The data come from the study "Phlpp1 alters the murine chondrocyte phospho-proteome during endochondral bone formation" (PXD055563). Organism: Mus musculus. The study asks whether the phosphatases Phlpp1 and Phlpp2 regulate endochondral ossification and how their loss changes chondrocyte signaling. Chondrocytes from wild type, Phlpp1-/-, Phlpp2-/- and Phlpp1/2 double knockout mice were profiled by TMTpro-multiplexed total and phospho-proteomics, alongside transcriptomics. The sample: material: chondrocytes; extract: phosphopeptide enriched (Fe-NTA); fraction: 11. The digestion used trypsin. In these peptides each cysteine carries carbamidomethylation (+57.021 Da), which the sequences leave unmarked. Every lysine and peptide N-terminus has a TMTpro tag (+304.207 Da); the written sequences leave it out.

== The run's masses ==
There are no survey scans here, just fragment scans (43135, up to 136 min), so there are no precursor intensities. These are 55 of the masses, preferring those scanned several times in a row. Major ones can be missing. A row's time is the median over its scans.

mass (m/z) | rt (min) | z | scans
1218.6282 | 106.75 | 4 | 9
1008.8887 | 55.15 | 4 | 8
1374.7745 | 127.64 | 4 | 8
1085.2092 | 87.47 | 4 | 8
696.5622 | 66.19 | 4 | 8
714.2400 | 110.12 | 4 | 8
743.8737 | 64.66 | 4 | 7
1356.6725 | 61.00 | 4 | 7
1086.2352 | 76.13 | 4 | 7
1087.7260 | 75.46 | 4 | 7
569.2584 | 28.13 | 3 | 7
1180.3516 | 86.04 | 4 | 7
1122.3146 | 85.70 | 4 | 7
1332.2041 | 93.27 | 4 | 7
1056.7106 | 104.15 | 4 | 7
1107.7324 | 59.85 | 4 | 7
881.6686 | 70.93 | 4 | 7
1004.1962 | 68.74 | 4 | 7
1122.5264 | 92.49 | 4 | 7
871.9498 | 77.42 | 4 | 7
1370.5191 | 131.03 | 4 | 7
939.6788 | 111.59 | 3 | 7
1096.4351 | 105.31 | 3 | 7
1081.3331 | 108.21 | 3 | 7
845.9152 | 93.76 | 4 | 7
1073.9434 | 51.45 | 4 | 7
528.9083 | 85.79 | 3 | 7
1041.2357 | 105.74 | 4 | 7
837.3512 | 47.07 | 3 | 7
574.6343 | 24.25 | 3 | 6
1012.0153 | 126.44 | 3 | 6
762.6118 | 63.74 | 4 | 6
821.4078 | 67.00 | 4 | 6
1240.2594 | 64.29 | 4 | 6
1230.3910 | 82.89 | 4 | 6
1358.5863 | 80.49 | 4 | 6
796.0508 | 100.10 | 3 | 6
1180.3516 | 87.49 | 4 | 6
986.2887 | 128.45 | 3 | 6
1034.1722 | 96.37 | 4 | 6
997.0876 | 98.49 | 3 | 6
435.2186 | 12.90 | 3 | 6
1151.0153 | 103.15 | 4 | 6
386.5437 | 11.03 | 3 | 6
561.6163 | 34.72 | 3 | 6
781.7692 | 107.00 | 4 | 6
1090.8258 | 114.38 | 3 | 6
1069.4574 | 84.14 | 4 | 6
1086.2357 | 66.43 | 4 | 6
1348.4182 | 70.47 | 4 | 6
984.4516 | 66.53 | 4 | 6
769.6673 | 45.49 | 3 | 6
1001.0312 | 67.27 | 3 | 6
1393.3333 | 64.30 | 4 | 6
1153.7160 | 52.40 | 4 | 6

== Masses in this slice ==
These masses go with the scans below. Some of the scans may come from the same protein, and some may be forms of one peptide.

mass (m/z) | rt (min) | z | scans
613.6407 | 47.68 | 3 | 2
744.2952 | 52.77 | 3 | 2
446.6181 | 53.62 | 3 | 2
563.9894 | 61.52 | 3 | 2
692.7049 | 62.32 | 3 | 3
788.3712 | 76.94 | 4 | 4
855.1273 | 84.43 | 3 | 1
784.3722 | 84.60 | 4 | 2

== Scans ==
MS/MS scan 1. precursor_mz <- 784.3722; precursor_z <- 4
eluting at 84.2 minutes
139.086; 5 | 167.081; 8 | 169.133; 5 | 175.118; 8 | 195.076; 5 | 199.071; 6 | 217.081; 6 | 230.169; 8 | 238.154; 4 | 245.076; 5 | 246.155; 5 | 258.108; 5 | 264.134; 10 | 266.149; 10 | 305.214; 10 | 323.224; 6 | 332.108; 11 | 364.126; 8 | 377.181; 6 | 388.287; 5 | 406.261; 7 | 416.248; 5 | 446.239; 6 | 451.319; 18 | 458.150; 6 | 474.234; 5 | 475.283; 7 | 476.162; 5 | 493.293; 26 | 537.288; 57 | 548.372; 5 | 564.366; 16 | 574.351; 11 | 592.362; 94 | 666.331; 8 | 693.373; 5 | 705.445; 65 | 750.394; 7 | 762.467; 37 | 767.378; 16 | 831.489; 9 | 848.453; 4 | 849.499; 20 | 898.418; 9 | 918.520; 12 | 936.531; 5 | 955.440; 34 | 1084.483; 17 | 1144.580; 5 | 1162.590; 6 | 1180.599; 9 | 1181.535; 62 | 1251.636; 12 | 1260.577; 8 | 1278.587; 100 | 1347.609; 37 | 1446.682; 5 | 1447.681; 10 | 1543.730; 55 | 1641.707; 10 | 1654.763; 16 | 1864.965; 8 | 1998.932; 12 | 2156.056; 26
Assigned peaks:
* 1278.587 = y12
* 592.362 = b3
* 705.445 = b4
* 1181.535 = y11
* 537.288 = y5
* 1543.730 = y15-H3PO4
* 1347.609 = y13-H3PO4
* 762.467 = b5
* 955.440 = y9
* 493.293 = b2
* 849.499 = b6
* 1084.483 = y10
* 564.366 = a3
* 767.378 = y7
* 1251.636 = b10
* 918.520 = b7-H2O
* 332.108 = internal SED
* 574.351 = b3-H2O
* 305.214 = whole tag
* 1641.707 = y15
* 898.418 = y8
* 1180.599 = b9
* 831.489 = b6-H2O
* 1260.577 = y12-H2O
* 364.126 = internal PVS(ph)
* 175.118 = y1
* 666.331 = y6
* 475.283 = b2-H2O
* 406.261 = b1
* 199.071 = internal SE-H2O
* 1162.590 = b9-H2O
* 217.081 = internal SE
* 1446.682 = y14-H3PO4
* 245.076 = internal ED
* 936.531 = b7
* 246.155 = y2
Proposed peptides:
1) TSVLGSSEDAIEPVS(ph)PPEGMTEPGHAR	99%
From: Nuclear receptor corepressor 2 (Ncor2, Q9WU42)

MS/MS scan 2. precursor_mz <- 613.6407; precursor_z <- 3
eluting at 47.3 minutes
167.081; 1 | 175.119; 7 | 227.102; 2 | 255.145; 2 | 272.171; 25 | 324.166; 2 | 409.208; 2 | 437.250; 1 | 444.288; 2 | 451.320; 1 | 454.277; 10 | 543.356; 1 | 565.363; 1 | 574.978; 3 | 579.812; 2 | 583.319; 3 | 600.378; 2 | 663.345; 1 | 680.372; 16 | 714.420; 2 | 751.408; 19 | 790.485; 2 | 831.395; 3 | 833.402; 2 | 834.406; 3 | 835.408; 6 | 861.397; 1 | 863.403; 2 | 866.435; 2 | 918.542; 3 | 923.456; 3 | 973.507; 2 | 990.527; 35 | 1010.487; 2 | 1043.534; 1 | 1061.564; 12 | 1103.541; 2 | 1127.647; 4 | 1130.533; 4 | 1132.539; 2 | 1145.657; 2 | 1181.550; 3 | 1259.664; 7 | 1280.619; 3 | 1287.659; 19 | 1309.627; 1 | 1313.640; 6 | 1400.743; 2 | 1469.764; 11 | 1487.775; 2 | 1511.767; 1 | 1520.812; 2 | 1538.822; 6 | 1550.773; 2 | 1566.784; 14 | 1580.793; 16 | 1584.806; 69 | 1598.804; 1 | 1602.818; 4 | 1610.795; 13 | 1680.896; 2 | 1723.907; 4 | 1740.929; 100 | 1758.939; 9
Assigned peaks:
* 990.527 = b7
* 272.171 = y2
* 751.408 = y7-H3PO4
* 1287.659 = b10
* 680.372 = y6-H3PO4
* 1061.564 = b8
* 1469.764 = b12-H3PO4
* 454.277 = y4-H3PO4
* 175.119 = y1
* 1259.664 = a10
* 923.456 = y9-H3PO4
* 1280.619 = y13-H3PO4
* 583.319 = y5-H3PO4
* 1181.550 = y12-H3PO4
* 255.145 = y2-NH3
* 973.507 = b7-NH3
* 579.812 = b9++
* 600.378 = b3-NH3
* 1010.487 = y10-H3PO4
* 1400.743 = b11
* 866.435 = y8-H3PO4
* 714.420 = b4-NH3
* 543.356 = b2-NH3
Proposed peptides:
1) RVGNSGDAPELS(ph)PR	99%
From: Leucine zipper protein 1 (Luzp1, Q8R4U7)

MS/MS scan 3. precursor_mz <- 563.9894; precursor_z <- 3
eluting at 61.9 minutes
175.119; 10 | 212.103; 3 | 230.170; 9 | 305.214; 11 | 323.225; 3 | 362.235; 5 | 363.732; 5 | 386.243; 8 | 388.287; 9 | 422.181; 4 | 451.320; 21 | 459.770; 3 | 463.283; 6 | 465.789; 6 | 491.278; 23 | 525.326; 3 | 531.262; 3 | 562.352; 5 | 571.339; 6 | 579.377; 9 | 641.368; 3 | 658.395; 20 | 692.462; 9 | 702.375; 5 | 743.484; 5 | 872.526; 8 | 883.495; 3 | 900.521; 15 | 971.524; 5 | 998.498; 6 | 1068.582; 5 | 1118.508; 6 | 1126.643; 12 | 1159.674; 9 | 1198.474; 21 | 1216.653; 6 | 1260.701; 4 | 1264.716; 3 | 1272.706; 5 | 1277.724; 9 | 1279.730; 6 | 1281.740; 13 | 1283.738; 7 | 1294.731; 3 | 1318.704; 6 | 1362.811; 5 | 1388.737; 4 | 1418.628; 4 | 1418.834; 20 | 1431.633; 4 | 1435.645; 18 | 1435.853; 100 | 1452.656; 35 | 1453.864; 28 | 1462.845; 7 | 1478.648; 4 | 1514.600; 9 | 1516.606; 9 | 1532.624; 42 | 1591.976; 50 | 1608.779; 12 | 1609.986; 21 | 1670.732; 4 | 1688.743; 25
Assigned peaks:
* 451.320 = y1
* 658.395 = b3-H3PO4
* 900.521 = b5-H3PO4
* 305.214 = whole tag
* 692.462 = y3
* 579.377 = y2
* 386.243 = b4-H3PO4++
* 571.339 = b7-H3PO4++
* 998.498 = b5
* 562.352 = y2-NH3
Proposed peptides:
1) RQS(ph)LELQK	90%
From: Tyrosine-protein kinase BAZ1B (Baz1b, Q9Z277)

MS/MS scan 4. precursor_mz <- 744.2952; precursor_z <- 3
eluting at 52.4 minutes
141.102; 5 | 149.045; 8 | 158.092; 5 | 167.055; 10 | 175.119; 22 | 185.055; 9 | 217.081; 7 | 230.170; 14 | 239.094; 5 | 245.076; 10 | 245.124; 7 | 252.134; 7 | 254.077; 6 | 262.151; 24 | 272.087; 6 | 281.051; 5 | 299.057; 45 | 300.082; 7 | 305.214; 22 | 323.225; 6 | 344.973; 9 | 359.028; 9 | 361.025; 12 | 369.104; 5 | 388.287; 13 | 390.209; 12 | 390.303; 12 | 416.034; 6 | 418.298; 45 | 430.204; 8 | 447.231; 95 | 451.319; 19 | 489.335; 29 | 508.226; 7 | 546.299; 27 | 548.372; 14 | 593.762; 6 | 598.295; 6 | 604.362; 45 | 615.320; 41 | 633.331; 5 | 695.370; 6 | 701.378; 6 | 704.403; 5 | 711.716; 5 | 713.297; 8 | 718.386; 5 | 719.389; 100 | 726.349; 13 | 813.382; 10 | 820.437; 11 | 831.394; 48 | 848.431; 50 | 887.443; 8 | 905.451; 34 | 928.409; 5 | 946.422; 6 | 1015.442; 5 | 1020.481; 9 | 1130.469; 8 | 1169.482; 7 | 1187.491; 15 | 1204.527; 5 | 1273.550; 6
Assigned peaks:
* 719.389 = b4
* 447.231 = y4
* 848.431 = b5
* 831.394 = y8-H3PO4
* 418.298 = b1
* 604.362 = b3
* 615.320 = y6-H3PO4
* 905.451 = b6
* 489.335 = b2
* 546.299 = y5
* 262.151 = y2
* 175.119 = y1
* 305.214 = whole tag
* 390.303 = a1
* 390.209 = y3
* 820.437 = a5
* 245.076 = internal DE
* 1020.481 = b7
* 430.204 = y4-NH3
* 713.297 = y6
* 887.443 = b6-H2O
* 245.124 = y2-NH3
* 217.081 = internal SE
* 701.378 = b4-H2O
* 946.422 = y9-H3PO4
* 158.092 = y1-NH3
* 1204.527 = b9-H3PO4
Proposed peptides:
1) LADDEGDS(ph)DSES(ph)VGQSR	95%
From: Tyrosine-protein kinase BAZ1B (Baz1b, Q9Z277)

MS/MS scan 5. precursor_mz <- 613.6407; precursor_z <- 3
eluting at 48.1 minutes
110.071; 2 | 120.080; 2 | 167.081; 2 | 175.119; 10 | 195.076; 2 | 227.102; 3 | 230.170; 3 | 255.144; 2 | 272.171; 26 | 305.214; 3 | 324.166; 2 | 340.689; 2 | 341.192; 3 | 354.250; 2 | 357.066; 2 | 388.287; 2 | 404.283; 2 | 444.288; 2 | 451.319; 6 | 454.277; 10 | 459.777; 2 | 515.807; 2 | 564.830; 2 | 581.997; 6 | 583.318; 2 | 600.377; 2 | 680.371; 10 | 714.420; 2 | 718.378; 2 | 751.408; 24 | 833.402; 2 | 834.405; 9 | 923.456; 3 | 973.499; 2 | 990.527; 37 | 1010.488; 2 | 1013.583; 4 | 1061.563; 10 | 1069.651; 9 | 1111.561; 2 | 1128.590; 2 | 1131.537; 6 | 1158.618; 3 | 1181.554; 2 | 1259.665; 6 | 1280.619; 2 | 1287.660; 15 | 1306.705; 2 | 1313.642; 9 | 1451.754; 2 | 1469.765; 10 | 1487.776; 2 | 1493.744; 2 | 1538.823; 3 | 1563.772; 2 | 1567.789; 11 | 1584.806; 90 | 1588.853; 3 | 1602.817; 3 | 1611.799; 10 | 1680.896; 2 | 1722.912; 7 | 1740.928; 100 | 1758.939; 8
The same precursor as scan 2. Recurring here: scan 2's b7, b8, b10, y1 and y2.
Assigned peaks:
* 990.527 = b7
* 272.171 = y2
* 751.408 = y7-H3PO4
* 1287.660 = b10
* 1061.563 = b8
* 454.277 = y4-H3PO4
* 175.119 = y1
* 1469.765 = b12-H3PO4
* 680.371 = y6-H3PO4
* 1259.665 = a10
* 923.456 = y9-H3PO4
* 305.214 = whole tag
* 1158.618 = b9
* 341.192 = y3-H3PO4
* 1181.554 = y12-H3PO4
* 1280.619 = y13-H3PO4
* 340.689 = y6-H3PO4++
* 583.318 = y5-H3PO4
* 255.144 = y2-NH3
* 600.377 = b3-NH3
* 714.420 = b4-NH3
* 1010.488 = y10-H3PO4
* 973.499 = b7-NH3
Proposed peptides:
1) RVGNSGDAPELS(ph)PR	99%
From: Leucine zipper protein 1 (Luzp1, Q8R4U7)

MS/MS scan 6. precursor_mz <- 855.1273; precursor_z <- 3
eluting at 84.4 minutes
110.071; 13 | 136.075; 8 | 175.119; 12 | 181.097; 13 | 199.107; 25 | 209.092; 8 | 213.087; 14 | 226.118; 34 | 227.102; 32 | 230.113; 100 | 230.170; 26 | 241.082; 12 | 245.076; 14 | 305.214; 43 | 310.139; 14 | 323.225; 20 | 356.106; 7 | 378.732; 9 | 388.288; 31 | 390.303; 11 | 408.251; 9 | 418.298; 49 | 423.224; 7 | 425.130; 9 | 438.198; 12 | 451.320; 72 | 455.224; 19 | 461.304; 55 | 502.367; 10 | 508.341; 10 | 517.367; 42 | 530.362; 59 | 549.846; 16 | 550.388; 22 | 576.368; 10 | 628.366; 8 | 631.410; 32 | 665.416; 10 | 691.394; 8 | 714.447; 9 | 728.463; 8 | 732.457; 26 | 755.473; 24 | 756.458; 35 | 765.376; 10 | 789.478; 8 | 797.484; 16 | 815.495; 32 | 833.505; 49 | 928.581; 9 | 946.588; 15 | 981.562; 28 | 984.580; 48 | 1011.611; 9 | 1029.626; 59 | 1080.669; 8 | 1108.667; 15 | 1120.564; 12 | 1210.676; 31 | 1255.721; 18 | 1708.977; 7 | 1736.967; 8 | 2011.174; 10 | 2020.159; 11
Assigned peaks:
* 230.113 = y2
* 1029.626 = b7-H3PO4
* 530.362 = internal PK
* 418.298 = b1
* 833.505 = b5
* 984.580 = y6
* 305.214 = whole tag
* 517.367 = b2
* 756.458 = internal PEPK
* 226.118 = internal PQ
* 227.102 = internal PE
* 631.410 = b3
* 815.495 = b5-H2O
* 1210.676 = y8
* 981.562 = internal PEPKPQ
* 732.457 = b4
* 199.107 = internal PE-CO
* 755.473 = internal PKPQ
* 455.224 = y4
* 1255.721 = b9-H3PO4
* 946.588 = b6
* 213.087 = y2-NH3
* 438.198 = y4-NH3
* 390.303 = a1
* 502.367 = internal PK-CO
* 2011.174 = b13-H3PO4
* 928.581 = b6-H2O
* 714.447 = b4-H2O
* 209.092 = internal PE-H2O
Proposed peptides:
1) LVNTTIT(ph)PEPEPKPQPN	99%
From: Leucine zipper protein 1 (Luzp1, Q8R4U7)

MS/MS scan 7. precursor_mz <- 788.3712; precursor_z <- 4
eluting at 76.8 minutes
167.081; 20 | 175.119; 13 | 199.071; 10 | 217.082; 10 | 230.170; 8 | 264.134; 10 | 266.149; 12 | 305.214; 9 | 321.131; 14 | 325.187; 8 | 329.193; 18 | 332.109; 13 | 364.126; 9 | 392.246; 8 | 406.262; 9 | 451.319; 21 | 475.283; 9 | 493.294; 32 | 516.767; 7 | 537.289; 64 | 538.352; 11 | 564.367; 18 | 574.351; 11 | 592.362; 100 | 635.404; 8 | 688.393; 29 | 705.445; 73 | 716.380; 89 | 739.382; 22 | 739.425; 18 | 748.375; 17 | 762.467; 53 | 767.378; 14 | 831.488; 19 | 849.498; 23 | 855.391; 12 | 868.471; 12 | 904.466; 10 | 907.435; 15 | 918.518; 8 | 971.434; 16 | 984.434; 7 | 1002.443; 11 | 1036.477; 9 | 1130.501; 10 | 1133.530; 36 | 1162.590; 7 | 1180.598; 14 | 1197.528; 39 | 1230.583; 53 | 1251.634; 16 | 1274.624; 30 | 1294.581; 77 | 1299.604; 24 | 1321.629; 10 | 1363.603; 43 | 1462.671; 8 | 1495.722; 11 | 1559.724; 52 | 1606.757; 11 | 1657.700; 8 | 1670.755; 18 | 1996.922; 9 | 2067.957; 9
Against scan 1, this peptide measures about 16.00 Da heavier. The peaks in common include that scan's b4, b5, b6, b9, b10, y1, y5 and y7. Moved by the same mass: that scan's y9 to 971.434, y11 to 1197.528, y12 to 1294.581, y15 to 1657.700.
Assigned peaks:
* 592.362 = b3
* 1294.581 = y12
* 705.445 = b4
* 537.289 = y5
* 1230.583 = y12-CH4SO
* 762.467 = b5
* 1559.724 = y15-H3PO4
* 1363.603 = y13-H3PO4
* 1197.528 = y11
* 1133.530 = y11-CH4SO
* 493.294 = b2
* 849.498 = b6
* 831.488 = b6-H2O
* 564.367 = a3
* 1251.634 = b10
* 971.434 = y9
* 907.435 = y9-CH4SO
* 1180.598 = b9
* 767.378 = y7
* 332.109 = internal SED
* 175.119 = y1
* 574.351 = b3-H2O
* 199.071 = internal SE-H2O
* 217.082 = internal SE
* 406.262 = b1
* 475.283 = b2-H2O
* 1036.477 = y10-CH4SO
* 305.214 = whole tag
* 364.126 = internal PVS(ph)
* 1462.671 = y14-H3PO4
* 1657.700 = y15
* 918.518 = b7-H2O
* 1162.590 = b9-H2O
Proposed peptides:
1) TSVLGSSEDAIEPVS(ph)PPEGM(ox)TEPGHAR	99%
From: Nuclear receptor corepressor 2 (Ncor2, Q9WU42)

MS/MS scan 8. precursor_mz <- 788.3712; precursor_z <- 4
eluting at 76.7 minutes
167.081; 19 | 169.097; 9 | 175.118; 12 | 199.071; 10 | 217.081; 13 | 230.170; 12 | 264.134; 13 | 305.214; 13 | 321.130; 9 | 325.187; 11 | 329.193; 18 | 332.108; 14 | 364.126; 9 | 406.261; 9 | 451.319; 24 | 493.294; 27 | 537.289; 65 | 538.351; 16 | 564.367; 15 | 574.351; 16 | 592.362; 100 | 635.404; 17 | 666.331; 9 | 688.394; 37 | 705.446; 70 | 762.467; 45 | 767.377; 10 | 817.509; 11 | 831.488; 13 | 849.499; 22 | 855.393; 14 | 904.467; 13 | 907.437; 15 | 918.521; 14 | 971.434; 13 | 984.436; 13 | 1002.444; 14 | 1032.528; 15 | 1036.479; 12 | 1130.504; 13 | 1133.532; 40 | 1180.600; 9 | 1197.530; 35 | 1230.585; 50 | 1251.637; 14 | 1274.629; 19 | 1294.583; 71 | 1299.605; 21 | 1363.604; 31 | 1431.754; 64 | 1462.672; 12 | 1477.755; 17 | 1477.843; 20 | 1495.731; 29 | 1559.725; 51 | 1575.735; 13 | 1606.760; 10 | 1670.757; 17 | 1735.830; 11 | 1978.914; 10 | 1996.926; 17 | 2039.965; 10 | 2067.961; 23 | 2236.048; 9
Same precursor as scan 7 and at about the same time. Recurring here: that scan's b9, b10, y1, y5, y7, y9, y11 and y12.
Assigned peaks:
* 592.362 = b3
* 1294.583 = y12
* 705.446 = b4
* 537.289 = y5
* 1559.725 = y15-H3PO4
* 1230.585 = y12-CH4SO
* 762.467 = b5
* 1133.532 = y11-CH4SO
* 1197.530 = y11
* 1363.604 = y13-H3PO4
* 493.294 = b2
* 849.499 = b6
* 574.351 = b3-H2O
* 564.367 = a3
* 907.437 = y9-CH4SO
* 1251.637 = b10
* 332.108 = internal SED
* 918.521 = b7-H2O
* 305.214 = whole tag
* 1575.735 = prec++
* 831.488 = b6-H2O
* 971.434 = y9
* 217.081 = internal SE
* 175.118 = y1
* 1036.479 = y10-CH4SO
* 1462.672 = y14-H3PO4
* 199.071 = internal SE-H2O
* 767.377 = y7
* 364.126 = internal PVS(ph)
* 666.331 = y6
* 406.261 = b1
* 1180.600 = b9
Proposed peptides:
1) TSVLGSSEDAIEPVS(ph)PPEGM(ox)TEPGHAR	99%
From: Nuclear receptor corepressor 2 (Ncor2, Q9WU42)

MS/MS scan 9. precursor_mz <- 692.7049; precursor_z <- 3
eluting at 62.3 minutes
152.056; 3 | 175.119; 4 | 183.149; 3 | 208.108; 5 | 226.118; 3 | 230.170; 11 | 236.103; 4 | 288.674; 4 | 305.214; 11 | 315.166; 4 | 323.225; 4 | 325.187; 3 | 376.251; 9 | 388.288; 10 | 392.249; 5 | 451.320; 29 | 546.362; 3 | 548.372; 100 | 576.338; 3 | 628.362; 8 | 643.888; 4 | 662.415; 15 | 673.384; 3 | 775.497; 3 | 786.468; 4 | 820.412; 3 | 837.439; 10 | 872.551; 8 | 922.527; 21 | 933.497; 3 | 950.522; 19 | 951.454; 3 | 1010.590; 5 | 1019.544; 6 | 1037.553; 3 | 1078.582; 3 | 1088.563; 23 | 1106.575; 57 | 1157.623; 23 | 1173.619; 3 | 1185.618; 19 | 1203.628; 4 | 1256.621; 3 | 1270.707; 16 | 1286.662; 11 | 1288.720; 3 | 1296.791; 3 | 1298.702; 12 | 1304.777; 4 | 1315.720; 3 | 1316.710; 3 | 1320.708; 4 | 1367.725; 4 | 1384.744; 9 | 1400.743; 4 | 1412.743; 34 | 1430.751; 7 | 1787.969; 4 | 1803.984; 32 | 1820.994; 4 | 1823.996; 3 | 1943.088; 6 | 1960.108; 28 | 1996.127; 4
Assigned peaks:
* 548.372 = y2
* 1106.575 = b8-H3PO4
* 451.320 = y1
* 922.527 = a6
* 950.522 = b6
* 662.415 = y3
* 305.214 = whole tag
* 837.439 = b5
* 872.551 = y5
* 1430.751 = b11-H3PO4
* 1019.544 = b7-H2O
* 1203.628 = b9-H3PO4
* 288.674 = b2++
* 933.497 = b6-NH3
* 820.412 = b5-NH3
* 775.497 = y4
* 1316.710 = b10-H3PO4
* 325.187 = internal PLN
* 576.338 = b2
* 1037.553 = b7
Proposed peptides:
1) RDSSSLSS(ph)PLNPK	98%
From: Tyrosine-protein kinase BAZ1B (Baz1b, Q9Z277)

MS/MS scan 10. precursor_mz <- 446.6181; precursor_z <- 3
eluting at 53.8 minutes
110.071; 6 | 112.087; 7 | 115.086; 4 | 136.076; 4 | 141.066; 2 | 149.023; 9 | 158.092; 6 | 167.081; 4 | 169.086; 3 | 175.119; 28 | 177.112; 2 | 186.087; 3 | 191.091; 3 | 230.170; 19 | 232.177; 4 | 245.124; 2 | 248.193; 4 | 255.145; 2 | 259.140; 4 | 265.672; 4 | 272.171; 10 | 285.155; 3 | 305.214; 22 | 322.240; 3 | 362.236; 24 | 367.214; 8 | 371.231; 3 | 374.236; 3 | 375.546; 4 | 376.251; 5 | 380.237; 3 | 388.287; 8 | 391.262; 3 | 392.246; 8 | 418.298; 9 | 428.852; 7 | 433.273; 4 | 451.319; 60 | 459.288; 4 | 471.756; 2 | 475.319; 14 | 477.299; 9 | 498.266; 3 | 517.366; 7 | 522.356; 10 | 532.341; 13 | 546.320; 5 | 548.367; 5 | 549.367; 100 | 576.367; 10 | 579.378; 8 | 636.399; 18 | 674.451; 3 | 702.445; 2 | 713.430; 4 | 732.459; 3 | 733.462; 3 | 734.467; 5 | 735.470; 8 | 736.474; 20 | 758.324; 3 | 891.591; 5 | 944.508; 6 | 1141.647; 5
Assigned peaks:
* 451.319 = y1
* 362.236 = b1
* 305.214 = whole tag
* 636.399 = y3
* 475.319 = b2
* 367.214 = y4-NH3++
* 579.378 = y2
* 285.155 = internal LNG
* 674.451 = a4
* 702.445 = b4
Proposed peptides:
1) GILNGQK	99%
From: Tyrosine-protein kinase BAZ1B (Baz1b, Q9Z277)

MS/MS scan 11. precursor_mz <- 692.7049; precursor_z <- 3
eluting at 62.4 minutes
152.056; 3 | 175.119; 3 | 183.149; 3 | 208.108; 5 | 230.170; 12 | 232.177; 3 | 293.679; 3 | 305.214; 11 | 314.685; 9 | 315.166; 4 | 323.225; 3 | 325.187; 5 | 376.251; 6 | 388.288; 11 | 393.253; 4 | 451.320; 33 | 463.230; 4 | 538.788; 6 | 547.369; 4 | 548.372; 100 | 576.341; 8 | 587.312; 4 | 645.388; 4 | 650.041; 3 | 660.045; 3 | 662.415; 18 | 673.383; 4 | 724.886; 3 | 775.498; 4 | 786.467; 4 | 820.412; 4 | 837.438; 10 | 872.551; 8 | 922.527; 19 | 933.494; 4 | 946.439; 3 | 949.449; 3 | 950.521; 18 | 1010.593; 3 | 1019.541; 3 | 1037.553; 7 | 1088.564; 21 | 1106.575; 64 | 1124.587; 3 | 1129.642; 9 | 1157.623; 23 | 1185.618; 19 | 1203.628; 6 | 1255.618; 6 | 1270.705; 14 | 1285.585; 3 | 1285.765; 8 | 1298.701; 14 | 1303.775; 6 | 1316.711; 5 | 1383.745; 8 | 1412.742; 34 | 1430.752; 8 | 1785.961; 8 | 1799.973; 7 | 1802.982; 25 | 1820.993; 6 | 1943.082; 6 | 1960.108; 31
The same precursor as scan 9 and at about the same time. Shared peaks include that scan's b5, b6, b7, y1, y2, y3, y4 and y5.
Assigned peaks:
* 548.372 = y2
* 1106.575 = b8-H3PO4
* 451.320 = y1
* 922.527 = a6
* 662.415 = y3
* 950.521 = b6
* 305.214 = whole tag
* 837.438 = b5
* 872.551 = y5
* 1430.752 = b11-H3PO4
* 576.341 = b2
* 1037.553 = b7
* 1203.628 = b9-H3PO4
* 325.187 = internal PLN
* 1316.711 = b10-H3PO4
* 775.498 = y4
* 933.494 = b6-NH3
* 820.412 = b5-NH3
* 645.388 = y3-NH3
* 1019.541 = b7-H2O
* 660.045 = prec-H3PO4+++
Proposed peptides:
1) RDSSSLSS(ph)PLNPK	98%
From: Tyrosine-protein kinase BAZ1B (Baz1b, Q9Z277)

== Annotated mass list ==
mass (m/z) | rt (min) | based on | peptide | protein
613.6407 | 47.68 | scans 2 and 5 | RVGNSGDAPELS(ph)PR | Luzp1
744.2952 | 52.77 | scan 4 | LADDEGDS(ph)DSES(ph)VGQSR | Baz1b
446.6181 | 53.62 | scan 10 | GILNGQK | Baz1b
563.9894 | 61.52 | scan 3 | RQS(ph)LELQK | Baz1b
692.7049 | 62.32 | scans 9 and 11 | RDSSSLSS(ph)PLNPK | Baz1b
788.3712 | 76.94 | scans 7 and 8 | TSVLGSSEDAIEPVS(ph)PPEGM(ox)TEPGHAR | Ncor2
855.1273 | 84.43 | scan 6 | LVNTTIT(ph)PEPEPKPQPN | Luzp1
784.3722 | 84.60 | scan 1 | TSVLGSSEDAIEPVS(ph)PPEGMTEPGHAR | Ncor2

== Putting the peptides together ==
- Scans 2, 5 and 6: 2 peptides of Leucine zipper protein 1 (Luzp1, Q8R4U7). These scans cover residues 674-690 and 971-984 of its 1068 residues.
- Scans 3, 4, 9, 10 and 11: 4 peptides of Tyrosine-protein kinase BAZ1B (Baz1b, Q9Z277). These scans cover residues 323-335, 411-417, 1336-1343 and 1457-1473 of its 1479 residues.